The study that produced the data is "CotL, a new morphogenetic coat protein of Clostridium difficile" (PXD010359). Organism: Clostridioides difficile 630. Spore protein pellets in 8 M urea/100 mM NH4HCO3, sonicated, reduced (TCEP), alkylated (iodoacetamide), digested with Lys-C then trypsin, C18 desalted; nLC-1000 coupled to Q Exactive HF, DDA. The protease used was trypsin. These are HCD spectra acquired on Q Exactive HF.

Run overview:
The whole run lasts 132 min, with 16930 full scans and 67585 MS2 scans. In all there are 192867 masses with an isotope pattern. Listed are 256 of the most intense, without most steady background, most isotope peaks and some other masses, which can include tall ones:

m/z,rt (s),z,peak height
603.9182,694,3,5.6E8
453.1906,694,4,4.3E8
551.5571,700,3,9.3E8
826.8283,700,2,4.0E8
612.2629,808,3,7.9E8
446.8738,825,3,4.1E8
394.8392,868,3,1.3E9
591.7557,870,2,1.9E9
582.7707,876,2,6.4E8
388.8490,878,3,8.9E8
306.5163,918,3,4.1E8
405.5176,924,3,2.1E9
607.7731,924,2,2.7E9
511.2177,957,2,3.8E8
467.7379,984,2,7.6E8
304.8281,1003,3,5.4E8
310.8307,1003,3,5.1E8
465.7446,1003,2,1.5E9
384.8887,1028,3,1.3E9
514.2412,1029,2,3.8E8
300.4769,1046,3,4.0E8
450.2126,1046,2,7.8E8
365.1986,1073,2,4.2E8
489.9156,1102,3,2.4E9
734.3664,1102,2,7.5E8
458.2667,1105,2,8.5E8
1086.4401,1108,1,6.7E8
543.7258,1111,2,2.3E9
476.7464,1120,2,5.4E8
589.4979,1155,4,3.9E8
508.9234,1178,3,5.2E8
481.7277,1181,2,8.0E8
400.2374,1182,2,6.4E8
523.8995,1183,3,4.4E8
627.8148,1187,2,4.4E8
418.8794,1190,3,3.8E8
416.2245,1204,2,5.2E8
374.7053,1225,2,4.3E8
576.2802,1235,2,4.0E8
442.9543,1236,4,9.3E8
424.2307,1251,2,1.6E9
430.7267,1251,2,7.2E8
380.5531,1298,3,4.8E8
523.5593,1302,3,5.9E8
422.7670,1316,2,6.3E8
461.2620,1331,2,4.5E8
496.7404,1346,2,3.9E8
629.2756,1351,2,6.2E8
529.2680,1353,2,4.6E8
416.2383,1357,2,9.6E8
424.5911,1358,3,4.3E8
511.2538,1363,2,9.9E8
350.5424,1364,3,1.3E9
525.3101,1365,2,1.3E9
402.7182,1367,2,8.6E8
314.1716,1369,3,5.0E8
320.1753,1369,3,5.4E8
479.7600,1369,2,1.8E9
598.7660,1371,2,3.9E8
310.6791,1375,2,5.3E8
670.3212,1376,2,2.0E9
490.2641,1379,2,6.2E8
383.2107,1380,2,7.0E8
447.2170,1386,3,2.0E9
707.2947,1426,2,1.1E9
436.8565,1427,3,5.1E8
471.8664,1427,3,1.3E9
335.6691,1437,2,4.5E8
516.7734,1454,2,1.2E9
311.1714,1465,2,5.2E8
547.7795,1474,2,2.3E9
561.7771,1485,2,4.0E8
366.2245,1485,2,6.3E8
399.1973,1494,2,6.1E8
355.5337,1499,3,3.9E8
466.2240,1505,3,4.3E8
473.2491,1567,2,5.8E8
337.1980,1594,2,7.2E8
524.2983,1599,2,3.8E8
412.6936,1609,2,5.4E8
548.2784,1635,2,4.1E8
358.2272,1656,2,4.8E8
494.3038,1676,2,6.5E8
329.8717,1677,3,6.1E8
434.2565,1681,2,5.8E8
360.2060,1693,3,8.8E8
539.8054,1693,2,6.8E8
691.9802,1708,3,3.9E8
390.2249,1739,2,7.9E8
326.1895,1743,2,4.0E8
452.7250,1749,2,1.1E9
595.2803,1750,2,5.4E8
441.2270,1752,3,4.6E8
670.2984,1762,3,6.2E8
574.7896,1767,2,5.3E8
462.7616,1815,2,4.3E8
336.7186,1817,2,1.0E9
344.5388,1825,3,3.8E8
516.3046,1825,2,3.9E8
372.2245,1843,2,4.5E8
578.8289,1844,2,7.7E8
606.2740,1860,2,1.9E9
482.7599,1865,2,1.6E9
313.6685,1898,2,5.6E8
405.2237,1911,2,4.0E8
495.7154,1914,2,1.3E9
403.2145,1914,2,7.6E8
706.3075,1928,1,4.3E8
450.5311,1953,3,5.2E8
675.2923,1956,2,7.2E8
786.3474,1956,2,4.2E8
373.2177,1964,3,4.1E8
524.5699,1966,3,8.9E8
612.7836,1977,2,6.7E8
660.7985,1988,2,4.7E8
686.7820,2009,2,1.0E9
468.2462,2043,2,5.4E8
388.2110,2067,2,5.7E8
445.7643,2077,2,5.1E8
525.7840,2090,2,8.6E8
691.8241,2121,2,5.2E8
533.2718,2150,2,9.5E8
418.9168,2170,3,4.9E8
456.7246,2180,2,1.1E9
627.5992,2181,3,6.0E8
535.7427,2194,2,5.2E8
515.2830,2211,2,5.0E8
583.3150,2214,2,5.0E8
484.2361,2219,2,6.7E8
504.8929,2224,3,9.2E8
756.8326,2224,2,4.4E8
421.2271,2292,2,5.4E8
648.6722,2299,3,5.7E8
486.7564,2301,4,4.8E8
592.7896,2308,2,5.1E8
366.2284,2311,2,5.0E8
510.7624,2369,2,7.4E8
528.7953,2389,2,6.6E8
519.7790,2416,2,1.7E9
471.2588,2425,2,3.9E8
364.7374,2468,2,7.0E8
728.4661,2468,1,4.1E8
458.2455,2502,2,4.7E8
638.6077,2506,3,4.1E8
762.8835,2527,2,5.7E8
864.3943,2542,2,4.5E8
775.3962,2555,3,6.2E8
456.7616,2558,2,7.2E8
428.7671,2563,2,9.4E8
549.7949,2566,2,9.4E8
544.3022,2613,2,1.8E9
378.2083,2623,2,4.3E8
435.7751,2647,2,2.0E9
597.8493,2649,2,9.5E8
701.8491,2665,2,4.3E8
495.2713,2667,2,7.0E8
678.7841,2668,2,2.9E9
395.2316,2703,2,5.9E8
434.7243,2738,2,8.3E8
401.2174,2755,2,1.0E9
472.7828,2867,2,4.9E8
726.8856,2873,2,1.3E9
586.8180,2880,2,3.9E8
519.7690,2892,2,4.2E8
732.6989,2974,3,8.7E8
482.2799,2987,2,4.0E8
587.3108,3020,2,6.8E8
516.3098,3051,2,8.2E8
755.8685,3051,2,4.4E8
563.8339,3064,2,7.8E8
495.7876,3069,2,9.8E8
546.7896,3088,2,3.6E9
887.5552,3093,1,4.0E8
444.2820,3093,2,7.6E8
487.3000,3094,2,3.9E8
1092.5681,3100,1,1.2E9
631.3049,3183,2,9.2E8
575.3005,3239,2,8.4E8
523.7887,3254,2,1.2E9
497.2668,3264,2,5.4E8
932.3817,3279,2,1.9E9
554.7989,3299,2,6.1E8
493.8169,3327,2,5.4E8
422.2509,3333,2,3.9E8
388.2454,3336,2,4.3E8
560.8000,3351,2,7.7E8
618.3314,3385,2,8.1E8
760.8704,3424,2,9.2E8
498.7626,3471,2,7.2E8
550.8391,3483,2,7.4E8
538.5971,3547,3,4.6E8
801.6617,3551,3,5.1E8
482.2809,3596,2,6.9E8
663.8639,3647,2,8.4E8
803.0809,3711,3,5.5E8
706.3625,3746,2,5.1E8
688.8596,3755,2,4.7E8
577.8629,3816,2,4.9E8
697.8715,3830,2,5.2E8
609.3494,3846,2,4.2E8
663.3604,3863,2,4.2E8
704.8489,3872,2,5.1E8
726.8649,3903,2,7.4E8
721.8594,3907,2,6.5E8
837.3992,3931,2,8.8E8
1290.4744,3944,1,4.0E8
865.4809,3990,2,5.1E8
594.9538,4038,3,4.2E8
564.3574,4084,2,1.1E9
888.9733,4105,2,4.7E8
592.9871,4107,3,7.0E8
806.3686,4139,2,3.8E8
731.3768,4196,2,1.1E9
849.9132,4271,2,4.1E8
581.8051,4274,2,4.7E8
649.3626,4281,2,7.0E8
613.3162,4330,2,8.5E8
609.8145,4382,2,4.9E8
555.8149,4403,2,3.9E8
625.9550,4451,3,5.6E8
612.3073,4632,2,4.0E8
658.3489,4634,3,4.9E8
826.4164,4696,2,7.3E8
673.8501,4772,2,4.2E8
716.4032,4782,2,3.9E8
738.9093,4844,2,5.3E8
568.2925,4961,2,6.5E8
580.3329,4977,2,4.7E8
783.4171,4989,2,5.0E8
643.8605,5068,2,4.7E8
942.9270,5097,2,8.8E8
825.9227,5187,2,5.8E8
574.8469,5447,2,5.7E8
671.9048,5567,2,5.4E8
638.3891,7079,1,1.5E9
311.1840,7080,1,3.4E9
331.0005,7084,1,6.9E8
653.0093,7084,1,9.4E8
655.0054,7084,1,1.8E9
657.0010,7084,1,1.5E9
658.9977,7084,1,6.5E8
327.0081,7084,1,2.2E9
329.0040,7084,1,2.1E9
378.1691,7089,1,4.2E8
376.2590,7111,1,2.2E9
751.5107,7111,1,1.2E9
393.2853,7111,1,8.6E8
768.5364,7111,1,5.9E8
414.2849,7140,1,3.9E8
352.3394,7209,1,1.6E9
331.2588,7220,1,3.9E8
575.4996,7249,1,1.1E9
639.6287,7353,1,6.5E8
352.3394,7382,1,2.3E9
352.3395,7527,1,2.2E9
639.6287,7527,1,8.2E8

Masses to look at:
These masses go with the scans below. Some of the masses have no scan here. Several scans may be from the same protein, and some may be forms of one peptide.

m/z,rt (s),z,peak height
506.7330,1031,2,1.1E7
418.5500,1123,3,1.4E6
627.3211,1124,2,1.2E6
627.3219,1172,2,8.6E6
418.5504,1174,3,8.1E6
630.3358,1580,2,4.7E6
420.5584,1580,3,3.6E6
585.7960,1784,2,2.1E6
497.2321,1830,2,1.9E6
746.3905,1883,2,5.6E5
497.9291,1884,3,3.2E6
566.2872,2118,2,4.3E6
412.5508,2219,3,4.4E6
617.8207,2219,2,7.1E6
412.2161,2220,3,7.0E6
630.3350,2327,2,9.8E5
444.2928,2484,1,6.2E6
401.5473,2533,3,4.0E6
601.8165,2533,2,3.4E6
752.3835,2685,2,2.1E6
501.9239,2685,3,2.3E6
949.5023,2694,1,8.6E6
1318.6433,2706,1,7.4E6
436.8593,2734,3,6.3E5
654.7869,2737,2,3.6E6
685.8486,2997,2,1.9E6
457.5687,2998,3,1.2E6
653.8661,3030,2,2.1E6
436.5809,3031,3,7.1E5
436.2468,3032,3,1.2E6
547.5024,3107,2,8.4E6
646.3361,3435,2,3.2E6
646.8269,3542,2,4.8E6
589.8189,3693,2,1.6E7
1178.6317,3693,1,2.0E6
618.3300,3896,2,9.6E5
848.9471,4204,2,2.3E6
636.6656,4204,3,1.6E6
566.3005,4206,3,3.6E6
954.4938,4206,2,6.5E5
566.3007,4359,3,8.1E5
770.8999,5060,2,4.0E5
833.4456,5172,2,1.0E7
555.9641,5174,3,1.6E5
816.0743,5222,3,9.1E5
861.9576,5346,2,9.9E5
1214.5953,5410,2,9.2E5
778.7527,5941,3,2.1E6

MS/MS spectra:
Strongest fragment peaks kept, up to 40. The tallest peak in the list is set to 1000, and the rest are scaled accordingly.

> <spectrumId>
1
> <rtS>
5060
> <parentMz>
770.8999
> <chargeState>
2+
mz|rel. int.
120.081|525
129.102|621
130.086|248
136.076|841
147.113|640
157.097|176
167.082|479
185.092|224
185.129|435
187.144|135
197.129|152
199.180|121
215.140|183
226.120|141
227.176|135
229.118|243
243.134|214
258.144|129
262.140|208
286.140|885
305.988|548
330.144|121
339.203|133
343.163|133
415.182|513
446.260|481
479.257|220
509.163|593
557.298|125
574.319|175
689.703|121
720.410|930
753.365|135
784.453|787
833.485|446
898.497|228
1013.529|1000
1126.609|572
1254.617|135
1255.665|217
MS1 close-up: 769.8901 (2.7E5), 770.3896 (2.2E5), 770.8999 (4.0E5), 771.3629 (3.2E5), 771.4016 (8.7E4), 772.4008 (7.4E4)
Best candidate: DGIEIDNPIQALDK
Reliability: 99%
From: Sirohydrochlorin cobaltochelatase (cbiK, Q180S2)
Ion assignments: 129.10 [y1-H2O]; 130.09 [y1-NH3]; 147.11 [y1]; 185.13 [internal AL]; 215.14 [internal IE-CO]; 229.12 [internal ID]; 243.13 [internal IE]; 258.14 [a3]; 262.14 [y2]; 286.14 [b3]; 339.20 [internal PIQ]; 343.16 [internal IDN]; 415.18 [b4]; 446.26 [y4]; 557.30 [y5-NH3]; 574.32 [y5]; 784.45 [y7]; 898.50 [y8]; 1013.53 [y9]; 1126.61 [y10]; 1255.67 [y11]

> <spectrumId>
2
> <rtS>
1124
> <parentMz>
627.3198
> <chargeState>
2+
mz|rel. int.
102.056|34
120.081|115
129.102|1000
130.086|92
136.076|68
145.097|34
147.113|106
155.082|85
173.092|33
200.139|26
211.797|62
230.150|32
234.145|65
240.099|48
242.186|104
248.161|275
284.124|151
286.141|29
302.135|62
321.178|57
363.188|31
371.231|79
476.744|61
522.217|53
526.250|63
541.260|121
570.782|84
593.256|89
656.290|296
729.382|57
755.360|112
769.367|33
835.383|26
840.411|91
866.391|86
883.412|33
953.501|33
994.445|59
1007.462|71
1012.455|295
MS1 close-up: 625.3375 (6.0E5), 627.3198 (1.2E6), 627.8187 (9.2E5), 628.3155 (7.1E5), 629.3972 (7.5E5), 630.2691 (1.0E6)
Best candidate: LKEQVDGYSSK
Reliability: 99%
From: Sirohydrochlorin cobaltochelatase (cbiK, Q180S2)
Ion assignments: 102.06 [E immonium]; 129.10 [y1-H2O]; 130.09 [y1-NH3]; 136.08 [Y immonium]; 147.11 [y1]; 234.15 [y2]; 242.19 [b2]; 321.18 [y3]; 371.23 [b3]; 541.26 [y5]; 570.78 [y10²⁺]; 656.29 [y6]; 755.36 [y7]; 866.39 [y8-NH3]; 883.41 [y8]; 994.45 [y9-H2O]; 1012.46 [y9]

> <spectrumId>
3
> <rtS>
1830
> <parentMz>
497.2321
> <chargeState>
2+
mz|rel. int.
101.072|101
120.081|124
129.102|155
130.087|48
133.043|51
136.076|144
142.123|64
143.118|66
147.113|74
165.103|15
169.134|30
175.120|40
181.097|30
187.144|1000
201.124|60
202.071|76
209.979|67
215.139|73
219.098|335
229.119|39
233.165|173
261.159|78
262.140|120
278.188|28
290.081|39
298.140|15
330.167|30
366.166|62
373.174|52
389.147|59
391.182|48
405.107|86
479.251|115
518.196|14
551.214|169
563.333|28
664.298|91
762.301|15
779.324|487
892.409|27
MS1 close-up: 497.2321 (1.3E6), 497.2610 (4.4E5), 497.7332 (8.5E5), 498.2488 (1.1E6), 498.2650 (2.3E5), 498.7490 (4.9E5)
Best candidate: TIDIC(cam)EDK
Reliability: 99%
From: Sirohydrochlorin cobaltochelatase (cbiK, Q180S2)
Ion assignments: 129.10 [y1-H2O]; 130.09 [y1-NH3]; 133.04 [C(cam) immonium]; 147.11 [y1]; 187.14 [a2]; 201.12 [internal ID-CO]; 215.14 [b2]; 229.12 [internal ID]; 262.14 [y2]; 290.08 [internal C(cam)E]; 330.17 [b3]; 373.17 [y3-H2O]; 389.15 [internal DIC(cam)]; 391.18 [y3]; 405.11 [internal C(cam)ED]; 518.20 [internal DIC(cam)E]; 551.21 [y4]; 664.30 [y5]; 762.30 [y6-NH3]; 779.32 [y6]; 892.41 [y7]

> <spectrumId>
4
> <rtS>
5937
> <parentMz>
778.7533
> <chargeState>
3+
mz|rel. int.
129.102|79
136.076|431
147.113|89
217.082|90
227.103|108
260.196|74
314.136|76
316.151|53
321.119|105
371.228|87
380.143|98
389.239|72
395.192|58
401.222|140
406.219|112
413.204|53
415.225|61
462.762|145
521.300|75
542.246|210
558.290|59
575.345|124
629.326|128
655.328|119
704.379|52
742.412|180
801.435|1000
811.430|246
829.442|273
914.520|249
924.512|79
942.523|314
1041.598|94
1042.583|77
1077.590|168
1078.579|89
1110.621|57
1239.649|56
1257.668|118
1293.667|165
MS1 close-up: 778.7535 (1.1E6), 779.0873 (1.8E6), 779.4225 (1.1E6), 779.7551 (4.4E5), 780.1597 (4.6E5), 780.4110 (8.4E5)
Best candidate: KGGDSLALSIVSEYLPESVEIK
Reliability: 99%
From: Sirohydrochlorin cobaltochelatase (cbiK, Q180S2)
Ion assignments: 129.10 [y1-H2O]; 136.08 [Y immonium]; 147.11 [y1]; 217.08 [internal SE]; 227.10 [internal PE]; 260.20 [y2]; 314.14 [internal PES]; 316.15 [internal DSL]; 371.23 [y3-H2O]; 380.14 [internal SEY]; 389.24 [y3]; 401.22 [y7²⁺]; 406.22 [b9-H2O²⁺]; 413.20 [internal PESV]; 415.23 [b9²⁺]; 462.76 [b10-H2O²⁺]; 521.30 [b11²⁺]; 542.25 [internal PESVE]; 558.29 [b6]; 575.35 [y5]; 629.33 [b7]; 655.33 [internal PESVEI]; 704.38 [y6]; 742.41 [b8]; 801.44 [y7]; 811.43 [b9-H2O]; 829.44 [b9]; 914.52 [y8]; 924.51 [b10-H2O]; 942.52 [b10]; 1041.60 [b11]; 1077.59 [y9]; 1110.62 [b12-H2O]; 1239.65 [b13-H2O]; 1257.67 [b13]; 1293.67 [y11]

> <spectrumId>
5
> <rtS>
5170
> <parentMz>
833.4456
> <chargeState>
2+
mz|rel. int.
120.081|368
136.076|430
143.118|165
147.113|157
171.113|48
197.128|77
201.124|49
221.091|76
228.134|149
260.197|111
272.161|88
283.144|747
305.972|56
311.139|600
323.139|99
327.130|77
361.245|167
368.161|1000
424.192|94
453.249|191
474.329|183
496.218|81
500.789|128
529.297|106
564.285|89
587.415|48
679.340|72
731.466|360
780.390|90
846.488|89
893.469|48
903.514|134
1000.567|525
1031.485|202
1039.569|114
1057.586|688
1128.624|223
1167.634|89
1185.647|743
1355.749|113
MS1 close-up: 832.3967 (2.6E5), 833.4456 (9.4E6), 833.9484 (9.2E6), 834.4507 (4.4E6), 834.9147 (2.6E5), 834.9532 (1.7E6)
Best candidate: FYGIGAGPGDGSLLTIK
Reliability: 99%
From: Sirohydrochlorin cobaltochelatase (cbiK, Q180S2)
Ion assignments: 120.08 [F immonium]; 136.08 [Y immonium]; 143.12 [internal GI-CO]; 147.11 [y1]; 171.11 [internal GI]; 201.12 [internal SL]; 221.09 [internal YG]; 228.13 [internal GIG]; 260.20 [y2]; 283.14 [a2]; 311.14 [b2]; 327.13 [internal GPGD]; 361.25 [y3]; 368.16 [b3]; 474.33 [y4]; 500.79 [y10²⁺]; 529.30 [y11²⁺]; 587.42 [y5]; 731.47 [y7]; 846.49 [y8]; 903.51 [y9]; 1000.57 [y10]; 1039.57 [y11-H2O]; 1057.59 [y11]; 1128.62 [y12]; 1167.63 [y13-H2O]; 1185.65 [y13]; 1355.75 [y15]

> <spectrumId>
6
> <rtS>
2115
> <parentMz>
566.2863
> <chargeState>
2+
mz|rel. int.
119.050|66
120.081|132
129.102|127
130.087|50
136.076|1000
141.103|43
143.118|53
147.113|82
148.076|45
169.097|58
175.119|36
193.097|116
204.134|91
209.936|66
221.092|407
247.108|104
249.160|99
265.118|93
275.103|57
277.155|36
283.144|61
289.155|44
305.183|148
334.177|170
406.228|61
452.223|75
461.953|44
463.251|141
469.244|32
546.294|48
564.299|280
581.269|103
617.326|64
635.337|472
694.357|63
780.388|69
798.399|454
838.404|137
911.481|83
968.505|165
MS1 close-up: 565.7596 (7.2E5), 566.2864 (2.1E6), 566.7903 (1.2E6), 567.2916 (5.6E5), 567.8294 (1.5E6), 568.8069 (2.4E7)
Best candidate: YGLYATGTTGK
Reliability: 99%
From: Methylglyoxal synthase (mgsA, Q18B16)
Ion assignments: 129.10 [y1-H2O]; 130.09 [y1-NH3]; 136.08 [Y immonium]; 147.11 [y1]; 193.10 [a2]; 204.13 [y2]; 221.09 [b2]; 249.16 [internal LY-CO]; 277.16 [internal LY]; 305.18 [y3]; 334.18 [b3]; 406.23 [y4]; 463.25 [y5]; 546.29 [y6-H2O]; 564.30 [y6]; 617.33 [y7-H2O]; 635.34 [y7]; 780.39 [y8-H2O]; 798.40 [y8]; 911.48 [y9]; 968.51 [y10]

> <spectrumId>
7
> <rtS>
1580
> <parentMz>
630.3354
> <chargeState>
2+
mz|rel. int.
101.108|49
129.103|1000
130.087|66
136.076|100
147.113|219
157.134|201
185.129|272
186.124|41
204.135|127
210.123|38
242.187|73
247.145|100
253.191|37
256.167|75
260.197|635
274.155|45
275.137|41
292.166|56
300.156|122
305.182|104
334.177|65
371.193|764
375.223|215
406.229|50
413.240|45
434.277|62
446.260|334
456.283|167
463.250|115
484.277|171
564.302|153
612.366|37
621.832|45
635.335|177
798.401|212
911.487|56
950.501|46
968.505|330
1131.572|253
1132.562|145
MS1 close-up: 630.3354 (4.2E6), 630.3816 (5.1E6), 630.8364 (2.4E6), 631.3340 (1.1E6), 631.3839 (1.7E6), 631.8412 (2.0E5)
Relative to scan 6, this peptide measures about 128.10 Da heavier. Recurring here: that scan's y3, y4, y5, y6, y7, y8, y9 and y10.
Best candidate: KYGLYATGTTGK
Reliability: 99%
From: Methylglyoxal synthase (mgsA, Q18B16)
Ion assignments: 101.11 [a1]; 129.10 [y1-H2O]; 130.09 [y1-NH3]; 136.08 [Y immonium]; 147.11 [y1]; 186.12 [y2-H2O]; 204.14 [y2]; 274.16 [b2-H2O]; 275.14 [b2-NH3]; 292.17 [b2]; 305.18 [y3]; 334.18 [internal YGL]; 406.23 [y4]; 463.25 [y5]; 564.30 [y6]; 635.34 [y7]; 798.40 [y8]; 911.49 [y9]; 950.50 [y10-H2O]; 968.51 [y10]; 1131.57 [y11]

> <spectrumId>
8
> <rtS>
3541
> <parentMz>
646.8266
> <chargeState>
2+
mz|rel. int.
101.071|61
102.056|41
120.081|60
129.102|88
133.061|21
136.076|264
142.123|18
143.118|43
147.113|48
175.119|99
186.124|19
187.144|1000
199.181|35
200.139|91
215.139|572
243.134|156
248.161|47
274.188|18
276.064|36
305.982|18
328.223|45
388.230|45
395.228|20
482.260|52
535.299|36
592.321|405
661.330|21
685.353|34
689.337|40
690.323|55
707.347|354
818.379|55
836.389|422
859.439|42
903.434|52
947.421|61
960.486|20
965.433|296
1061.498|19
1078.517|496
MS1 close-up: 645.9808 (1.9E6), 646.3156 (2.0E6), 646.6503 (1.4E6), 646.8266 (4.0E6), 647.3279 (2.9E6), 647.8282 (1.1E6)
Best candidate: TILEEDGFNVR
Reliability: 99%
From: Sirohydrochlorin cobaltochelatase (cbiK, Q180S2) (or a close relative)
Ion assignments: 102.06 [E immonium]; 120.08 [F immonium]; 175.12 [y1]; 187.14 [a2]; 215.14 [b2]; 243.13 [internal LE]; 274.19 [y2]; 328.22 [b3]; 388.23 [y3]; 535.30 [y4]; 592.32 [y5]; 689.34 [y6-H2O]; 690.32 [y6-NH3]; 707.35 [y6]; 818.38 [y7-H2O]; 836.39 [y7]; 947.42 [y8-H2O]; 965.43 [y8]; 1061.50 [y9-NH3]; 1078.52 [y9]

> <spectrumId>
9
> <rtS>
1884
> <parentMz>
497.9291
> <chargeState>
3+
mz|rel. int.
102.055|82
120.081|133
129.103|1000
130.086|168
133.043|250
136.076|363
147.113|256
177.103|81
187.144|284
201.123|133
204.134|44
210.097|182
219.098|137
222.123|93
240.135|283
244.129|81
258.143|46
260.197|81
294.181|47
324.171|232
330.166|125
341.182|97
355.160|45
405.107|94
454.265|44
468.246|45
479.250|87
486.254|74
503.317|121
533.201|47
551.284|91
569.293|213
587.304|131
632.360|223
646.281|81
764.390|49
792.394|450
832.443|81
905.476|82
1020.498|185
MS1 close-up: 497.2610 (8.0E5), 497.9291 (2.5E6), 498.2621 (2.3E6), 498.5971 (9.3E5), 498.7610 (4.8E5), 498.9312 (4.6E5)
Best candidate: EKTIDIC(cam)EDKIK
Reliability: 99%
From: Sirohydrochlorin cobaltochelatase (cbiK, Q180S2)
Ion assignments: 102.06 [a1]; 129.10 [y1-H2O]; 130.09 [y1-NH3]; 133.04 [C(cam) immonium]; 147.11 [y1]; 240.14 [b2-H2O]; 258.14 [b2]; 260.20 [y2]; 330.17 [internal TID]; 341.18 [b3-H2O]; 405.11 [internal C(cam)ED]; 454.27 [b4-H2O]; 486.25 [internal EDKI]; 503.32 [y4]; 533.20 [internal C(cam)EDK]; 569.29 [b5-H2O]; 587.30 [b5]; 632.36 [y5]; 792.39 [y6]; 905.48 [y7]; 1020.50 [y8]

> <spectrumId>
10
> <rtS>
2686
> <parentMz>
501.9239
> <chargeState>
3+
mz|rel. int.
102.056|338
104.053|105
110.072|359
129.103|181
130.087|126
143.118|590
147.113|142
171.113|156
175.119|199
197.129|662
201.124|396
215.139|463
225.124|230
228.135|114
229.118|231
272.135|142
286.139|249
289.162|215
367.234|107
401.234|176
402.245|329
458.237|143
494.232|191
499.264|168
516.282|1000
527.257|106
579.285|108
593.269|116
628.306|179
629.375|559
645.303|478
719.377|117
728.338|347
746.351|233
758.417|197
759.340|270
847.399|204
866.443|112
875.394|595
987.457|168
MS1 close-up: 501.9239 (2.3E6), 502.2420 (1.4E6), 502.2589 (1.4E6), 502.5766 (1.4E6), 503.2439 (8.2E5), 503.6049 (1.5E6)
Best candidate: RIMDETELNINR
Reliability: 99%
From: Methylglyoxal synthase (mgsA, Q18B16)
Ion assignments: 102.06 [E immonium]; 104.05 [M immonium]; 175.12 [y1]; 228.14 [internal LN]; 272.14 [y2-NH3]; 289.16 [y2]; 401.23 [b3]; 402.25 [y3]; 499.26 [y4-NH3]; 629.38 [y5]; 645.30 [b5]; 728.34 [b6-H2O]; 746.35 [b6]; 758.42 [y6]; 847.40 [a7]; 875.39 [b7]

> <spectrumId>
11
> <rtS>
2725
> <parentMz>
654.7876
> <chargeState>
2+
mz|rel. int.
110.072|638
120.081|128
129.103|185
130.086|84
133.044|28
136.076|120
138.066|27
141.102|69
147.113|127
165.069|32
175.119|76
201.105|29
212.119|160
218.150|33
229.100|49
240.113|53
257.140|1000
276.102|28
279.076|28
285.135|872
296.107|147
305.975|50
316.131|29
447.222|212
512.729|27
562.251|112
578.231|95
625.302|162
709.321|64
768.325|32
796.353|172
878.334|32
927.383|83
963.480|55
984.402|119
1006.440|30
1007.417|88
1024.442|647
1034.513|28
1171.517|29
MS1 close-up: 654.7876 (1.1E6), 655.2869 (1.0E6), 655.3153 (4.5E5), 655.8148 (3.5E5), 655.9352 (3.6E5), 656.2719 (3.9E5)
Best candidate: HFPMSFDGNEK
Reliability: 99%
From: Sirohydrochlorin cobaltochelatase (cbiK, Q180S2)
Ion assignments: 110.07 [H immonium]; 120.08 [F immonium]; 129.10 [y1-H2O]; 130.09 [y1-NH3]; 147.11 [y1]; 201.11 [internal PM-CO]; 229.10 [internal PM]; 257.14 [a2]; 285.14 [b2]; 447.22 [y4]; 512.73 [y9²⁺]; 562.25 [y5]; 578.23 [internal PMSFD]; 709.32 [y6]; 796.35 [y7]; 927.38 [y8]; 1006.44 [y9-H2O]; 1007.42 [y9-NH3]; 1024.44 [y9]; 1171.52 [y10]

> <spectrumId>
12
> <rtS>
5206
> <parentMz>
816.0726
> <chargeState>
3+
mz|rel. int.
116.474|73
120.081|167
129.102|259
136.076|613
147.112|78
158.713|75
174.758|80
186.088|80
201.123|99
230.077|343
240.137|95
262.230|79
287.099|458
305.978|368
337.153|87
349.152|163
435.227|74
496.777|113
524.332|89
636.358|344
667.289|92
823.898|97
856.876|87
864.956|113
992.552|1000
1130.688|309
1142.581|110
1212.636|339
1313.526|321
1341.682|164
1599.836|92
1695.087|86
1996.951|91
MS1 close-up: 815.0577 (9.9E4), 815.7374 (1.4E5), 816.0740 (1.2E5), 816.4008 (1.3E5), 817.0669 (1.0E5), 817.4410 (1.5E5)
Best candidate: DNGINAYVGTVEGYPEIEHVIR isolated at M+1
Reliability: 85%
Not ruled out: another sequence or form, probability 15%
From: Sirohydrochlorin cobaltochelatase (cbiK, Q180S2)
Ion assignments: 136.08 [Y immonium]; 186.09 [internal NA]; 201.12 [internal TV]; 230.08 [b2]; 287.10 [b3]; 349.15 [internal NAY]; 496.78 [y8²⁺]; 524.33 [y4]; 992.55 [y8]; 1212.64 [y10]; 1341.68 [y11]

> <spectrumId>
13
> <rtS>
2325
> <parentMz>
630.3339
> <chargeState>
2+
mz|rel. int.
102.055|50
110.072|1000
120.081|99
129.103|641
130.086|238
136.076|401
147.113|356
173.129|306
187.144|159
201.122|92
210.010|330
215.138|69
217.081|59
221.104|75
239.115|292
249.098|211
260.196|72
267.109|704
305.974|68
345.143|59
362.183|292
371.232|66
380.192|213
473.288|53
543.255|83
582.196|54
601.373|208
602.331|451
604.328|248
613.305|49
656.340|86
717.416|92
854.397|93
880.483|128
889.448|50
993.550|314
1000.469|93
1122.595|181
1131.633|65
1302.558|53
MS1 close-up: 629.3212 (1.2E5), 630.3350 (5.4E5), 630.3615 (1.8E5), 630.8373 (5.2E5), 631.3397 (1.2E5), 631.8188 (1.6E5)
Best candidate: HEIYISEQIK
Reliability: 99%
From: Transcriptional regulator, TrmB family (CD630_30340, Q184M1)
Ion assignments: 102.06 [E immonium]; 110.07 [H immonium]; 129.10 [y1-H2O]; 130.09 [y1-NH3]; 136.08 [Y immonium]; 147.11 [y1]; 173.13 [internal IS-CO]; 201.12 [internal IS]; 217.08 [internal SE]; 239.12 [a2]; 249.10 [b2-H2O]; 260.20 [y2]; 267.11 [b2]; 345.14 [internal SEQ]; 362.18 [b3-H2O]; 371.23 [y3-NH3]; 380.19 [b3]; 543.26 [b4]; 604.33 [y5]; 656.34 [b5]; 717.42 [y6]; 854.40 [b7-H2O]; 880.48 [y7]; 993.55 [y8]; 1000.47 [b8]; 1122.60 [y9]

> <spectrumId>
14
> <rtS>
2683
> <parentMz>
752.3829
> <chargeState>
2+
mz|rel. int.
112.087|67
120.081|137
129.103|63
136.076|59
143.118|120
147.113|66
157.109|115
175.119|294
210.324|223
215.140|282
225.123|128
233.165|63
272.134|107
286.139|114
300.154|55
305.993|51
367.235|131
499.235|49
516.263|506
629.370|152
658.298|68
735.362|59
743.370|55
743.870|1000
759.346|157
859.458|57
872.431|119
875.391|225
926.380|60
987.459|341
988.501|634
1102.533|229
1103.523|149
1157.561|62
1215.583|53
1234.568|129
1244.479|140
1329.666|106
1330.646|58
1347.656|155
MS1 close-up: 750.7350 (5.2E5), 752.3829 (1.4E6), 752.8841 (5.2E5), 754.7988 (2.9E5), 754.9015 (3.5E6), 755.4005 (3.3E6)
The same neutral mass as scan 10, in a different charge state and at about the same time. Shared peaks include scan 10's b7, y1 and y5.
Best candidate: RIMDETELNINR
Reliability: 99%
From: Methylglyoxal synthase (mgsA, Q18B16)
Ion assignments: 112.09 [R-NH3 immonium]; 157.11 [y1-H2O]; 175.12 [y1]; 272.13 [y2-NH3]; 499.24 [b4-NH3]; 516.26 [b4]; 629.37 [y5]; 743.37 [precursor-H2O²⁺]; 743.87 [precursor-NH3²⁺]; 859.46 [y7]; 875.39 [b7]; 988.50 [y8]; 1102.53 [b9]; 1103.52 [y9]; 1215.58 [b10]; 1234.57 [y10]; 1330.65 [y11-NH3]; 1347.66 [y11]

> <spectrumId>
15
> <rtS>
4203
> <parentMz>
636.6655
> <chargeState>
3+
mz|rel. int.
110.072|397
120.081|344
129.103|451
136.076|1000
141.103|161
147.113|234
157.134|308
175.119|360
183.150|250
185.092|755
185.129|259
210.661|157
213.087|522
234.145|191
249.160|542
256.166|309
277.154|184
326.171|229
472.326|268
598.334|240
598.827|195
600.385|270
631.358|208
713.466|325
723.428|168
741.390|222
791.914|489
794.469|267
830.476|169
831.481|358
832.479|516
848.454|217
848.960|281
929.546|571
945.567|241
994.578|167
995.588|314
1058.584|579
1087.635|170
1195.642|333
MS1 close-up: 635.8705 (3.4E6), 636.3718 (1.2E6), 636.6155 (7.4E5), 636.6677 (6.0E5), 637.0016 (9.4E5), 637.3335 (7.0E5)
Best candidate: DPLTSQAHETDIQALIR
Reliability: 99%
From: Methylglyoxal synthase (mgsA, Q18B16)
Ion assignments: 110.07 [H immonium]; 157.13 [internal AL-CO]; 175.12 [y1]; 185.09 [a2]; 185.13 [internal AL]; 213.09 [b2]; 326.17 [b3]; 472.33 [y4]; 600.39 [y5]; 713.47 [y6]; 741.39 [y13²⁺]; 791.91 [y14²⁺]; 848.45 [y15²⁺]; 848.96 [y15²⁺ M+1]; 929.55 [y8]; 1058.58 [y9]; 1195.64 [y10]

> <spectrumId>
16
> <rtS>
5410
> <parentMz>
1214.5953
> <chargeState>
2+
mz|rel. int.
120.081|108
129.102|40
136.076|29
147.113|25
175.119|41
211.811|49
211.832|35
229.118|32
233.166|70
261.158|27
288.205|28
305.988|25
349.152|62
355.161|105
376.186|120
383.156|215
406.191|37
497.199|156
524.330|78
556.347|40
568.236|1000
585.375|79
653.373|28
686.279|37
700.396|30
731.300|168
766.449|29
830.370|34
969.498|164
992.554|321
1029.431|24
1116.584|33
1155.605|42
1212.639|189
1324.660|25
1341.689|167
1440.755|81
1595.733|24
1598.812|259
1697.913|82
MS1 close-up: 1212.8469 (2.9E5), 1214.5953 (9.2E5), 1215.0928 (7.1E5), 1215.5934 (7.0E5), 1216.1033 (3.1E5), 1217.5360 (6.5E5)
Best candidate: DN(-nh3)GINAYVGTVEGYPEIEHVIR
Reliability: 65%
Not ruled out: another sequence or form, probability 35%
From: Sirohydrochlorin cobaltochelatase (cbiK, Q180S2), if the peptide is right
Ion assignments: 136.08 [Y immonium]; 175.12 [y1]; 229.12 [internal VE]; 288.21 [y2]; 349.15 [internal NAY]; 355.16 [a4]; 383.16 [b4]; 497.20 [b5]; 524.33 [y4]; 568.24 [b6]; 653.37 [y5]; 731.30 [b7]; 830.37 [b8]; 992.55 [y8]; 1212.64 [y10]; 1324.66 [y11-NH3]; 1341.69 [y11]; 1440.76 [y12]; 1598.81 [y14]

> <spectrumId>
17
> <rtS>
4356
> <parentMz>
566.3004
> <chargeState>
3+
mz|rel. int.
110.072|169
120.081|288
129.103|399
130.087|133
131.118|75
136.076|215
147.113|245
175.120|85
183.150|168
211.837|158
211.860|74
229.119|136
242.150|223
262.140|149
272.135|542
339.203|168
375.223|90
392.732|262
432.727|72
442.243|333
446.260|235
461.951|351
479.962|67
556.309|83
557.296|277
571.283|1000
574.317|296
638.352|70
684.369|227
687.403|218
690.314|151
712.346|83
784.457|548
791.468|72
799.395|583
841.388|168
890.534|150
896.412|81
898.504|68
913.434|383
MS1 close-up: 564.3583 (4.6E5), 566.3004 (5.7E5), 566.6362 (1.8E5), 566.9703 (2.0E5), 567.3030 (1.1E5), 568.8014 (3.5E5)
Relative to scan 1, this peptide measures about 156.09 Da heavier. Shared peaks include scan 1's y1, y2, y4, y5, y7 and y8. Moved by the same mass: that scan's b3 to 442.24 (b4 here), b4 to 571.28 (b5 here).
Best candidate: RDGIEIDNPIQALDK
Reliability: 99%
From: Sirohydrochlorin cobaltochelatase (cbiK, Q180S2)
Ion assignments: 129.10 [y1-H2O]; 130.09 [y1-NH3]; 147.11 [y1]; 229.12 [internal ID]; 242.15 [internal IQ]; 262.14 [y2]; 272.14 [b2]; 339.20 [internal PIQ]; 375.22 [y3]; 392.73 [y7²⁺]; 442.24 [b4]; 446.26 [y4]; 556.31 [y5-H2O]; 557.30 [y5-NH3]; 571.28 [b5]; 574.32 [y5]; 638.35 [internal PIQALD]; 684.37 [b6]; 687.40 [y6]; 784.46 [y7]; 799.40 [b7]; 896.41 [b8-NH3]; 898.50 [y8]; 913.43 [b8]

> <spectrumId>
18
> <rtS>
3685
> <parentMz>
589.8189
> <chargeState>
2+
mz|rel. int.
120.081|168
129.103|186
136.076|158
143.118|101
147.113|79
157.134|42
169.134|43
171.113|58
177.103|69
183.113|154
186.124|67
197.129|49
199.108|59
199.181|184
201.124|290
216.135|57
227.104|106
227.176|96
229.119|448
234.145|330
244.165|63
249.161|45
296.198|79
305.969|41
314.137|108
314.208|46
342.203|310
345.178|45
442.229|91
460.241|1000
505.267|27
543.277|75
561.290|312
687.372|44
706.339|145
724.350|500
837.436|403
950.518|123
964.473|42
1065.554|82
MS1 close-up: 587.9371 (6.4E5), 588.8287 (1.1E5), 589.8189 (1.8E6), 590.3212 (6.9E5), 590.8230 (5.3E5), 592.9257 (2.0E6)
Best candidate: LDILYTPESK
Reliability: 99%
From: Sirohydrochlorin cobaltochelatase (cbiK, Q180S2)
Ion assignments: 129.10 [y1-H2O]; 136.08 [Y immonium]; 147.11 [y1]; 171.11 [internal TP-CO]; 199.11 [internal TP]; 199.18 [internal IL-CO]; 201.12 [a2]; 216.14 [y2-H2O]; 227.10 [internal PE]; 227.18 [internal IL]; 229.12 [b2]; 234.15 [y2]; 314.14 [internal PES]; 314.21 [a3]; 342.20 [b3]; 345.18 [y3-H2O]; 442.23 [y4-H2O]; 460.24 [y4]; 505.27 [internal DILY]; 543.28 [y5-H2O]; 561.29 [y5]; 706.34 [y6-H2O]; 724.35 [y6]; 837.44 [y7]; 950.52 [y8]; 1065.55 [y9]

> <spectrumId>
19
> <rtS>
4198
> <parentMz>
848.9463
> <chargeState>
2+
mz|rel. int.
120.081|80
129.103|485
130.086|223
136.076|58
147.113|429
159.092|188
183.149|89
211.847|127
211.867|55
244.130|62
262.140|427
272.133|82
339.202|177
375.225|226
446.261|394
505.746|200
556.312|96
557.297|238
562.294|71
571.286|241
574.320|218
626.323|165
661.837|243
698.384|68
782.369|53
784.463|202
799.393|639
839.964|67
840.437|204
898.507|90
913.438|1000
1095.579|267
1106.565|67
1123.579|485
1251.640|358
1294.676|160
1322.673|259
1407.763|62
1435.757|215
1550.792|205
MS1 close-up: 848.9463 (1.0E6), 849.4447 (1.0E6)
Same neutral mass as scan 17, in a different charge state, but 3 min earlier. The peaks in common include scan 17's b8, y1, y2, y3, y4, y5, y7 and y8.
Best candidate: RDGIEIDNPIQALDK
Reliability: 99%
From: Sirohydrochlorin cobaltochelatase (cbiK, Q180S2)
Ion assignments: 129.10 [y1-H2O]; 130.09 [y1-NH3]; 147.11 [y1]; 244.13 [y2-H2O]; 262.14 [y2]; 272.13 [b2]; 339.20 [internal PIQ]; 375.23 [y3]; 446.26 [y4]; 505.75 [b9²⁺]; 556.31 [y5-H2O]; 557.30 [y5-NH3]; 562.29 [b10²⁺]; 571.29 [b5]; 574.32 [y5]; 626.32 [b11²⁺]; 661.84 [b12²⁺]; 782.37 [b7-NH3]; 784.46 [y7]; 799.39 [b7]; 840.44 [precursor-NH3²⁺]; 898.51 [y8]; 913.44 [b8]; 1095.58 [a10]; 1106.57 [b10-NH3]; 1123.58 [b10]; 1251.64 [b11]; 1294.68 [a12]; 1322.67 [b12]; 1407.76 [y13-H2O]; 1435.76 [b13]; 1550.79 [b14]

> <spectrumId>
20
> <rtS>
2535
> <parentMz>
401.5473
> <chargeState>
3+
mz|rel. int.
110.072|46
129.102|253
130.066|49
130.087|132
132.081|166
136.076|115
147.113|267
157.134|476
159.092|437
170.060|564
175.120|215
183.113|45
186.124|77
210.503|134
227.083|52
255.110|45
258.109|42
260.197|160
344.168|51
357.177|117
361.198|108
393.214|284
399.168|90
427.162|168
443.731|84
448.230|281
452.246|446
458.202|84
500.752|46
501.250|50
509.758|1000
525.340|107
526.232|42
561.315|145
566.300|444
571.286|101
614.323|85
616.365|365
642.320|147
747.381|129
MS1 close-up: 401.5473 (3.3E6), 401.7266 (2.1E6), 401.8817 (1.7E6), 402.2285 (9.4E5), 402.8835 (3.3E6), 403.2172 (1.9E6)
Best candidate: ALDRGELSWR
Reliability: 99%
From: Methylglyoxal synthase (mgsA, Q18B16)
Ion assignments: 157.13 [a2]; 159.09 [W immonium]; 175.12 [y1]; 344.17 [y2-NH3]; 361.20 [y2]; 443.73 [y7-NH3²⁺]; 448.23 [y3]; 452.25 [y7²⁺]; 458.20 [internal DRGE]; 500.75 [y8-H2O²⁺]; 501.25 [y8-NH3²⁺]; 509.76 [y8²⁺]; 561.32 [y4]; 566.30 [y9²⁺]; 614.32 [a6]; 642.32 [b6]; 747.38 [y6]

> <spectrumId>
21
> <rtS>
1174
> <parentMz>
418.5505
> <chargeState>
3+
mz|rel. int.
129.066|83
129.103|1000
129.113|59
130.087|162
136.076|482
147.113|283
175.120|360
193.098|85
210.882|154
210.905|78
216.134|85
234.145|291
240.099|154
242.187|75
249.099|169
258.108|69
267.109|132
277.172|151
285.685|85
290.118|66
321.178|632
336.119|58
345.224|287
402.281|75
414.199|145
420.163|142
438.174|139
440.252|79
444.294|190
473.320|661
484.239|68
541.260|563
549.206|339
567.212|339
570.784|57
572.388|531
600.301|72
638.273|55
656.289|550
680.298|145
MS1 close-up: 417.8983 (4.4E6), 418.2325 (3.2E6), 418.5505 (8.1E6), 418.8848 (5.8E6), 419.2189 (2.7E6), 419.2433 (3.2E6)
The same neutral mass as scan 2, in a different charge state. The peaks in common include that scan's b2, y1, y2, y3, y5, y6 and y10²⁺.
Best candidate: LKEQVDGYSSK
Reliability: 99%
From: Sirohydrochlorin cobaltochelatase (cbiK, Q180S2)
Ion assignments: 129.10 [y1-H2O]; 130.09 [y1-NH3]; 136.08 [Y immonium]; 147.11 [y1]; 216.13 [y2-H2O]; 234.15 [y2]; 242.19 [b2]; 321.18 [y3]; 336.12 [internal DGY]; 484.24 [y4]; 541.26 [y5]; 570.78 [y10²⁺]; 638.27 [y6-H2O]; 656.29 [y6]
Another precursor seems to contribute: EHGNELVAVRK (3+, m/z 417.90): 267.11 [b2]; 402.28 [y3]; 438.17 [b4]; 473.32 [y4]; 572.39 [y5]; 680.30 [b6]

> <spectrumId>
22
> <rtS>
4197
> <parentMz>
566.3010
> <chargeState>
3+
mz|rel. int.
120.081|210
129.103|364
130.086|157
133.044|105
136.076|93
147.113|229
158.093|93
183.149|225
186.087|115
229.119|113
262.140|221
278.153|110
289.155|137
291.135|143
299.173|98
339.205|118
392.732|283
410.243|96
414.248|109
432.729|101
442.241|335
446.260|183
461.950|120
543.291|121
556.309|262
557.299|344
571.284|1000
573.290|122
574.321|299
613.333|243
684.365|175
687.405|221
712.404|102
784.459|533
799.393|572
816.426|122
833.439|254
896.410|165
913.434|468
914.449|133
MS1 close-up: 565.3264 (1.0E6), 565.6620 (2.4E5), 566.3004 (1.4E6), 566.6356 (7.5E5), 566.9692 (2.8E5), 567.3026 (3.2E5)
Same precursor as scan 17, but 3 min earlier. The peaks in common include that scan's b8, y1, y2, y4, y5, y6, y7 and y7²⁺.
Best candidate: RDGIEIDNPIQALDK
Reliability: 99%
From: Sirohydrochlorin cobaltochelatase (cbiK, Q180S2)
Ion assignments: 129.10 [y1-H2O]; 130.09 [y1-NH3]; 147.11 [y1]; 229.12 [internal ID]; 262.14 [y2]; 339.21 [internal PIQ]; 392.73 [y7²⁺]; 410.24 [internal PIQA]; 414.25 [a4]; 442.24 [b4]; 446.26 [y4]; 543.29 [a5]; 556.31 [y5-H2O]; 557.30 [y5-NH3]; 571.28 [b5]; 574.32 [y5]; 684.37 [b6]; 687.41 [y6]; 784.46 [y7]; 799.39 [b7]; 896.41 [b8-NH3]; 913.43 [b8]

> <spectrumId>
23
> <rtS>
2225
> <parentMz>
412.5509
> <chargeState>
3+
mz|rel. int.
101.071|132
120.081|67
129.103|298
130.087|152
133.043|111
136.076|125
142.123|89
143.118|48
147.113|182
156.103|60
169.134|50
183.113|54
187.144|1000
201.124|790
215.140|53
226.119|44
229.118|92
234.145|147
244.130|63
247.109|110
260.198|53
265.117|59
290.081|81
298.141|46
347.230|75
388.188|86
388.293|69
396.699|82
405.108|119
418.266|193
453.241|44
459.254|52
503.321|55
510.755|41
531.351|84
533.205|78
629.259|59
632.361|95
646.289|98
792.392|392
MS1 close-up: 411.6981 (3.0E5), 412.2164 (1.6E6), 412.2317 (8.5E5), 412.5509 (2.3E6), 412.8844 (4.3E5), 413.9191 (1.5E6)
Best candidate: TIDIC(cam)EDKIK isolated at M+1
Reliability: 99%
From: Sirohydrochlorin cobaltochelatase (cbiK, Q180S2)
Ion assignments: 129.10 [y1-H2O]; 130.09 [y1-NH3]; 133.04 [C(cam) immonium]; 147.11 [y1]; 187.14 [a2]; 201.12 [internal ID-CO]; 215.14 [b2]; 229.12 [internal ID]; 244.13 [internal DK]; 260.20 [y2]; 290.08 [internal C(cam)E]; 388.19 [y6-NH3²⁺]; 388.29 [y3]; 396.70 [y6²⁺]; 405.11 [internal C(cam)ED]; 453.24 [y7²⁺]; 503.32 [y4]; 510.76 [y8²⁺]; 533.21 [internal C(cam)EDK]; 632.36 [y5]; 792.39 [y6]

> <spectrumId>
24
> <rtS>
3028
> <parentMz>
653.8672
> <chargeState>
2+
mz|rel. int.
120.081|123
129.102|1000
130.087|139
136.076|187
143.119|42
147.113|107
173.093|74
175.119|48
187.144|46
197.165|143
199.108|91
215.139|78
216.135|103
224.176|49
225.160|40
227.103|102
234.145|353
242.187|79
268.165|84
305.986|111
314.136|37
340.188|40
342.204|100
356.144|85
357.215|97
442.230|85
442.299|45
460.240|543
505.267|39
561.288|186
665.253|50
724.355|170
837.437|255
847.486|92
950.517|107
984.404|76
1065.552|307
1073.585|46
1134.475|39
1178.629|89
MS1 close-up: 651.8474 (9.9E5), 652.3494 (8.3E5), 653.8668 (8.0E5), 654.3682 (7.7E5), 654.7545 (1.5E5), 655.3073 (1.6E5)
Compared with scan 18, the neutral mass is about 128.10 Da heavier. The peaks in common include that scan's y1, y2, y4, y5, y6, y7, y8 and y9. Moved by the same mass: scan 18's b2 to 357.22 (b3 here).
Best candidate: KLDILYTPESK
Reliability: 99%
From: Sirohydrochlorin cobaltochelatase (cbiK, Q180S2)
Ion assignments: 129.10 [y1-H2O]; 130.09 [y1-NH3]; 136.08 [Y immonium]; 147.11 [y1]; 199.11 [internal TP]; 216.14 [y2-H2O]; 224.18 [b2-H2O]; 225.16 [b2-NH3]; 227.10 [internal PE]; 234.15 [y2]; 242.19 [b2]; 314.14 [internal PES]; 340.19 [b3-NH3]; 342.20 [internal LDI]; 357.22 [b3]; 442.23 [y4-H2O]; 460.24 [y4]; 505.27 [internal DILY]; 561.29 [y5]; 724.36 [y6]; 837.44 [y7]; 847.49 [b7]; 950.52 [y8]; 1065.55 [y9]; 1073.59 [b9]; 1178.63 [y10]

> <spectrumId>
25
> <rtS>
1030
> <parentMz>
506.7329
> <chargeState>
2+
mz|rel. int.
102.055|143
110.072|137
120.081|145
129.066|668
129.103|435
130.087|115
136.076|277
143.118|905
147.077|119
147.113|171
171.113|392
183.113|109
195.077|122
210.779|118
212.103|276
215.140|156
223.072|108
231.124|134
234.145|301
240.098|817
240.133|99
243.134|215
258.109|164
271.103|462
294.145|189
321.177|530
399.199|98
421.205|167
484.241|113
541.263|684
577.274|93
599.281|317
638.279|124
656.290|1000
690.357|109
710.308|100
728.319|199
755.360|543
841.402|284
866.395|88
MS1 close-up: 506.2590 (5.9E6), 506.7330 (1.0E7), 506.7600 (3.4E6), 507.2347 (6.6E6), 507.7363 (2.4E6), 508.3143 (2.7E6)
Against scan 2, the neutral mass is about 241.17 Da lighter. Shared peaks include that scan's y1, y2, y3, y5, y6 and y7.
Best candidate: EQVDGYSSK
Reliability: 99%
From: Sirohydrochlorin cobaltochelatase (cbiK, Q180S2)
Ion assignments: 102.06 [a1]; 129.10 [y1-H2O]; 130.09 [y1-NH3]; 136.08 [Y immonium]; 147.11 [y1]; 234.15 [y2]; 240.10 [b2-H2O]; 258.11 [b2]; 321.18 [y3]; 484.24 [y4]; 541.26 [y5]; 638.28 [y6-H2O]; 656.29 [y6]; 755.36 [y7]; 866.40 [y8-NH3]

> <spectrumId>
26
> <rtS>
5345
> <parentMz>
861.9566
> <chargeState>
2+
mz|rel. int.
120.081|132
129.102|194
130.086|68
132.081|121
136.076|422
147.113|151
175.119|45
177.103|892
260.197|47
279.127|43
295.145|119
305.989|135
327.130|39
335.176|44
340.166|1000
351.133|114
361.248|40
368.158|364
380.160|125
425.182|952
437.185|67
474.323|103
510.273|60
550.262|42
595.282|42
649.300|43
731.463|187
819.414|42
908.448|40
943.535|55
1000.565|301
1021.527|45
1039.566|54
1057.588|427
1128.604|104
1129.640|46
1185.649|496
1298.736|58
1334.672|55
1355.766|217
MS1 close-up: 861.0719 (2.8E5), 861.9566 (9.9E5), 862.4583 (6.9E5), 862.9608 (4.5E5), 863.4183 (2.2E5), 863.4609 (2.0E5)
Compared with scan 5, the neutral mass is about 57.02 Da heavier. The peaks in common include scan 5's y3, y4, y7, y10, y11, y12, y13 and y15. Moved by the same mass: scan 5's b2 to 368.16, b3 to 425.18.
Best candidate: (cam)-FYGIGAGPGDGSLLTIK
Reliability: 60%
Not ruled out: another sequence or form, probability 40%
From: Sirohydrochlorin cobaltochelatase (cbiK, Q180S2), if the peptide is right
Ion assignments: 120.08 [F immonium]; 129.10 [y1-H2O]; 130.09 [y1-NH3]; 136.08 [Y immonium]; 147.11 [y1]; 177.10 [a1]; 260.20 [y2]; 327.13 [internal GPGD]; 340.17 [a2]; 361.25 [y3]; 368.16 [b2]; 425.18 [b3]; 474.32 [y4]; 595.28 [b5]; 731.46 [y7]; 1000.57 [y10]; 1039.57 [y11-H2O]; 1057.59 [y11]; 1128.60 [y12]; 1185.65 [y13]; 1298.74 [y14]; 1355.77 [y15]

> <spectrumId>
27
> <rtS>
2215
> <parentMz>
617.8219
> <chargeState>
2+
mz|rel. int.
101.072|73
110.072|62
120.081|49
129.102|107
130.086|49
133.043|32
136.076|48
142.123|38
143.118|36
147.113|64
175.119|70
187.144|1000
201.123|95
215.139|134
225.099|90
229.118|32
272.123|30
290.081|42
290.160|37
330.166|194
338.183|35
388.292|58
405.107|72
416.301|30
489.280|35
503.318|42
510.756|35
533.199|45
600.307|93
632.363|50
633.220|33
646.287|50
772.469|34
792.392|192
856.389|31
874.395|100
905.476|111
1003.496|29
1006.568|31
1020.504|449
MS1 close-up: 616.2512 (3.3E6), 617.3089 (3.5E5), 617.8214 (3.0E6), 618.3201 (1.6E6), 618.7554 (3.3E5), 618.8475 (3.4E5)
Against scan 3, this peptide measures about 241.18 Da heavier. Recurring here: scan 3's b2, b3 and y1. Shifted by that mass: scan 3's y2 to 503.32 (y4 here), y3 to 632.36 (y5 here), y4 to 792.39 (y6 here), y5 to 905.48 (y7 here), y6 to 1020.50 (y8 here).
Best candidate: TIDIC(cam)EDKIK
Reliability: 99%
From: Sirohydrochlorin cobaltochelatase (cbiK, Q180S2)
Ion assignments: 129.10 [y1-H2O]; 130.09 [y1-NH3]; 133.04 [C(cam) immonium]; 147.11 [y1]; 187.14 [a2]; 201.12 [internal ID-CO]; 215.14 [b2]; 229.12 [internal ID]; 290.08 [internal C(cam)E]; 330.17 [b3]; 388.29 [y3]; 405.11 [internal C(cam)ED]; 503.32 [y4]; 510.76 [y8²⁺]; 533.20 [internal C(cam)EDK]; 632.36 [y5]; 792.39 [y6]; 905.48 [y7]; 1020.50 [y8]

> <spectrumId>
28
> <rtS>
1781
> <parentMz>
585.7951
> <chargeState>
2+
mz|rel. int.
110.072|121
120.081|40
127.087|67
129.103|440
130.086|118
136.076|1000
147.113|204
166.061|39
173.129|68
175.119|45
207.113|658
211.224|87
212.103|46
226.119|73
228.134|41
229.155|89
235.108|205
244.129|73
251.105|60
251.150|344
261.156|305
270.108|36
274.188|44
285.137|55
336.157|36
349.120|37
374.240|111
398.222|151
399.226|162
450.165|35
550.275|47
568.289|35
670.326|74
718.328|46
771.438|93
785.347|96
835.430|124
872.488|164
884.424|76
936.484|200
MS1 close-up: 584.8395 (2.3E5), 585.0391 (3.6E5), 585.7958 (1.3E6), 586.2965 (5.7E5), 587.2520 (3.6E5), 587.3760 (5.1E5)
Best candidate: AYTSNM(ox)IINK
Reliability: 99%
From: Sirohydrochlorin cobaltochelatase (cbiK, Q180S2)
Ion assignments: 129.10 [y1-H2O]; 130.09 [y1-NH3]; 136.08 [Y immonium]; 147.11 [y1]; 207.11 [a2]; 228.13 [internal IN]; 235.11 [b2]; 244.13 [y2-NH3]; 261.16 [y2]; 336.16 [b3]; 349.12 [internal SNM(ox)]; 374.24 [y3]; 450.17 [internal TSNM(ox)]; 550.28 [y9²⁺]; 771.44 [y7-CH4SO]; 835.43 [y7]; 872.49 [y8-CH4SO]; 936.48 [y8]

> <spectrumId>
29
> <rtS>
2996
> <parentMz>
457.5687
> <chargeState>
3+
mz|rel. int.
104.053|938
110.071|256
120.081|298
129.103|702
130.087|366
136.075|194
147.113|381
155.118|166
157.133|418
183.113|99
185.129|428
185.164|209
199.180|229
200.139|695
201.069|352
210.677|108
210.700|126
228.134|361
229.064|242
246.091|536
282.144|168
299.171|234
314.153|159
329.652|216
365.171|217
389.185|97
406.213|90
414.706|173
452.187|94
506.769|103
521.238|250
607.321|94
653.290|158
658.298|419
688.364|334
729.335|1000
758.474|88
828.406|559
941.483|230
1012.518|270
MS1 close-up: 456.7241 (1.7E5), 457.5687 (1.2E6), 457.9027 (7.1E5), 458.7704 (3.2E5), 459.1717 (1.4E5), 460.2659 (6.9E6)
Best candidate: MNIALVAHDQMK
Reliability: 99%
From: Methylglyoxal synthase (mgsA, Q18B16)
Ion assignments: 104.05 [M immonium]; 110.07 [H immonium]; 129.10 [y1-H2O]; 130.09 [y1-NH3]; 147.11 [y1]; 157.13 [internal IA-CO]; 185.13 [internal IA]; 200.14 [internal NI-CO]; 228.13 [internal NI]; 229.06 [b2-NH3]; 246.09 [b2]; 299.17 [internal NIA]; 329.65 [y5²⁺]; 365.17 [y6²⁺]; 389.19 [y3-NH3]; 406.21 [y3]; 414.71 [y7²⁺]; 452.19 [internal AHDQ]; 506.77 [y9²⁺]; 521.24 [y4]; 658.30 [y5]; 729.34 [y6]; 828.41 [y7]; 941.48 [y8]; 1012.52 [y9]

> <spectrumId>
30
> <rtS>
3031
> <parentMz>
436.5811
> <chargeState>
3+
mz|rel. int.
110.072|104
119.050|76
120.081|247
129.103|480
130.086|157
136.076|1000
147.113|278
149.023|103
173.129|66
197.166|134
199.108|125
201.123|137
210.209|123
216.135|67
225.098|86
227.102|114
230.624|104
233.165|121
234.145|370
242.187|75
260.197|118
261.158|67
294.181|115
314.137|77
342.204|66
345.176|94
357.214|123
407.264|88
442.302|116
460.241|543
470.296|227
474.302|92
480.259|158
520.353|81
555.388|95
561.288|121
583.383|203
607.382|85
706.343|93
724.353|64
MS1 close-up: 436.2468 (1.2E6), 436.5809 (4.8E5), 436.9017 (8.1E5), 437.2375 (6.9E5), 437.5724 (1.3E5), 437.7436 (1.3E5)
Best candidate: KLDILYTPESK isolated at M+1
Reliability: 99%
From: Sirohydrochlorin cobaltochelatase (cbiK, Q180S2)
Ion assignments: 129.10 [y1-H2O]; 130.09 [y1-NH3]; 136.08 [Y immonium]; 147.11 [y1]; 199.11 [internal TP]; 216.14 [y2-H2O]; 227.10 [internal PE]; 230.62 [y4²⁺]; 234.15 [y2]; 242.19 [b2]; 314.14 [internal PES]; 342.20 [internal LDI]; 345.18 [y3-H2O]; 357.21 [b3]; 442.30 [a4]; 460.24 [y4]; 470.30 [b4]; 555.39 [a5]; 561.29 [y5]; 583.38 [b5]; 706.34 [y6-H2O]; 724.35 [y6]

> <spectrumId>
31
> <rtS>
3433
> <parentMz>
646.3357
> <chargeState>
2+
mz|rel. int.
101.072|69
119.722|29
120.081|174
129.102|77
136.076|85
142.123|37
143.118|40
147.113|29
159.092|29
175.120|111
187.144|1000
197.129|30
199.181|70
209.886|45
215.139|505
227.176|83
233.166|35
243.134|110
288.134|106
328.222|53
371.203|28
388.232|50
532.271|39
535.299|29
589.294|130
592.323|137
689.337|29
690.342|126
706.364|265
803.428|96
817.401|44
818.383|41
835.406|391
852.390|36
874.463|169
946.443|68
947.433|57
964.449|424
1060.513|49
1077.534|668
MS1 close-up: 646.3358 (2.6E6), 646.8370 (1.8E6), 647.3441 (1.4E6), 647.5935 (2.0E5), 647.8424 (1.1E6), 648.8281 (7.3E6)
Best candidate: TILEENGFNVR
Reliability: 99%
From: Sirohydrochlorin cobaltochelatase (cbiK, Q180S2)
Ion assignments: 120.08 [F immonium]; 175.12 [y1]; 187.14 [a2]; 197.13 [b2-H2O]; 199.18 [internal IL-CO]; 215.14 [b2]; 227.18 [internal IL]; 243.13 [internal LE]; 328.22 [b3]; 371.20 [y3-NH3]; 388.23 [y3]; 535.30 [y4]; 592.32 [y5]; 689.34 [y6-NH3]; 706.36 [y6]; 817.40 [y7-H2O]; 818.38 [y7-NH3]; 835.41 [y7]; 946.44 [y8-H2O]; 964.45 [y8]; 1060.51 [y9-NH3]; 1077.53 [y9]

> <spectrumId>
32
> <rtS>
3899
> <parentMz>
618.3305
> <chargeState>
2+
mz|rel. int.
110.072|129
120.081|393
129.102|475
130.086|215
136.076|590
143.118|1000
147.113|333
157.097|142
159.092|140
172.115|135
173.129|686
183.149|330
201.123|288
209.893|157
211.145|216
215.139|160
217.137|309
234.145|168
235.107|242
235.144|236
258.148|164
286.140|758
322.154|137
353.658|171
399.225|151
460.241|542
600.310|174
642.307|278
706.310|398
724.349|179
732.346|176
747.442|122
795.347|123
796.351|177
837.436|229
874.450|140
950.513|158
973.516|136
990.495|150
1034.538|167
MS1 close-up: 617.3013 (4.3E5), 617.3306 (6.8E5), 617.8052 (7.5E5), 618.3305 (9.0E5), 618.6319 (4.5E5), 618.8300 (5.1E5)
Relative to scan 18, this peptide measures about 57.02 Da heavier. Recurring here: that scan's y1, y2, y4, y6, y7 and y8. Shifted by that mass: scan 18's b2 to 286.14, b3 to 399.23.
Best candidate: (cam)-LDILYTPESK
Reliability: 65%
Not ruled out: LD(cam)ILYTPESK, probability 10%; another sequence or form, probability 25%
From: Sirohydrochlorin cobaltochelatase (cbiK, Q180S2), if the peptide is right
Ion assignments for the leading candidate: 129.10 [y1-H2O]; 130.09 [y1-NH3]; 136.08 [Y immonium]; 143.12 [a1]; 147.11 [y1]; 234.15 [y2]; 258.15 [a2]; 286.14 [b2]; 399.23 [b3]; 460.24 [y4]; 724.35 [y6]; 837.44 [y7]; 950.51 [y8]

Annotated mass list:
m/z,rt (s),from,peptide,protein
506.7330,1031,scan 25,EQVDGYSSK,cbiK
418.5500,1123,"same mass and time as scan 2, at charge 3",LKEQVDGYSSK,cbiK
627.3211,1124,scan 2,LKEQVDGYSSK,cbiK
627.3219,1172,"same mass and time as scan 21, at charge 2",LKEQVDGYSSK,cbiK
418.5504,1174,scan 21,LKEQVDGYSSK,cbiK
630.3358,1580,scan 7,KYGLYATGTTGK,mgsA
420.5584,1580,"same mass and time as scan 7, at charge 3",KYGLYATGTTGK,mgsA
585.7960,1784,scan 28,AYTSNM(ox)IINK,cbiK
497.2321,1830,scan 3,TIDIC(cam)EDK,cbiK
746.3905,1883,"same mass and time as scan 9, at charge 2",EKTIDIC(cam)EDKIK,cbiK
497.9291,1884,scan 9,EKTIDIC(cam)EDKIK,cbiK
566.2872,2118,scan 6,YGLYATGTTGK,mgsA
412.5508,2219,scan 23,TIDIC(cam)EDKIK isolated at M+1,cbiK
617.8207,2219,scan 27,TIDIC(cam)EDKIK,cbiK
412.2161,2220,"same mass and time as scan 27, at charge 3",TIDIC(cam)EDKIK,cbiK
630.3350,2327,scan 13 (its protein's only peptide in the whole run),HEIYISEQIK,"Transcriptional regulator, TrmB family (Q184M1) (rests on one peptide)"
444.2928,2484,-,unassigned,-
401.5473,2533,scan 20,ALDRGELSWR,mgsA
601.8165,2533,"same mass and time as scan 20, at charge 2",ALDRGELSWR,mgsA
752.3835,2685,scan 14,RIMDETELNINR,mgsA
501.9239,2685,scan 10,RIMDETELNINR,mgsA
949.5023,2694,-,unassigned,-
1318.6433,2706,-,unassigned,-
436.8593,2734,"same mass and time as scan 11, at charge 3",HFPMSFDGNEK,cbiK
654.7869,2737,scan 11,HFPMSFDGNEK,cbiK
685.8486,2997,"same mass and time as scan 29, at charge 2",MNIALVAHDQMK,mgsA
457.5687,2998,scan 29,MNIALVAHDQMK,mgsA
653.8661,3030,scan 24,KLDILYTPESK,cbiK
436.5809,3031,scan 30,KLDILYTPESK isolated at M+1,cbiK
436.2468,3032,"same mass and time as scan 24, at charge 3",KLDILYTPESK,cbiK
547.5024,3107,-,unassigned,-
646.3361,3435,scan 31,TILEENGFNVR,cbiK
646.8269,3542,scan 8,TILEEDGFNVR,cbiK (or a close relative)
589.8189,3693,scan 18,LDILYTPESK,cbiK
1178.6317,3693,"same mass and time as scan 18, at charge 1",LDILYTPESK,cbiK
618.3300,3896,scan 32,(cam)-LDILYTPESK (uncertain),"cbiK, if the peptide is right"
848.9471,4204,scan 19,RDGIEIDNPIQALDK,cbiK
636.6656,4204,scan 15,DPLTSQAHETDIQALIR,mgsA
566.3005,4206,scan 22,RDGIEIDNPIQALDK,cbiK
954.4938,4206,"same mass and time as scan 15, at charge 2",DPLTSQAHETDIQALIR,mgsA
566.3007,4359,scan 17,RDGIEIDNPIQALDK,cbiK
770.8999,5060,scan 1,DGIEIDNPIQALDK,cbiK
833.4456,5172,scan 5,FYGIGAGPGDGSLLTIK,cbiK
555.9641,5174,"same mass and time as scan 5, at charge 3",FYGIGAGPGDGSLLTIK,cbiK
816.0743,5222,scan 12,DNGINAYVGTVEGYPEIEHVIR isolated at M+1,cbiK
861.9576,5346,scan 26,(cam)-FYGIGAGPGDGSLLTIK (uncertain),"cbiK, if the peptide is right"
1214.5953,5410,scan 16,DN(-nh3)GINAYVGTVEGYPEIEHVIR (uncertain),"cbiK, if the peptide is right"
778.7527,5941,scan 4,KGGDSLALSIVSEYLPESVEIK,cbiK

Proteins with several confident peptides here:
- Scans 1, 2, 3, 4, 5, 8, 9, 11, 12, 17, 18, 19, 21, 22, 23, 24, 25, 27, 28, 30 and 31: 16 peptides of Sirohydrochlorin cobaltochelatase (cbiK, Q180S2). These scans cover residues 19-30, 41-50, 54-68, 93-103, 164-185, 222-232, 261-277, 284-316 and 319-329 of its 492 residues. 1 of the peptides could also come from a close relative. Scans 16, 26 and 32 may belong here too.
- Scans 6, 7, 10, 14, 15, 20 and 29: 6 peptides of Methylglyoxal synthase (mgsA, Q18B16). These scans cover residues 1-12, 28-51, 80-96 and 118-127 of its 137 residues.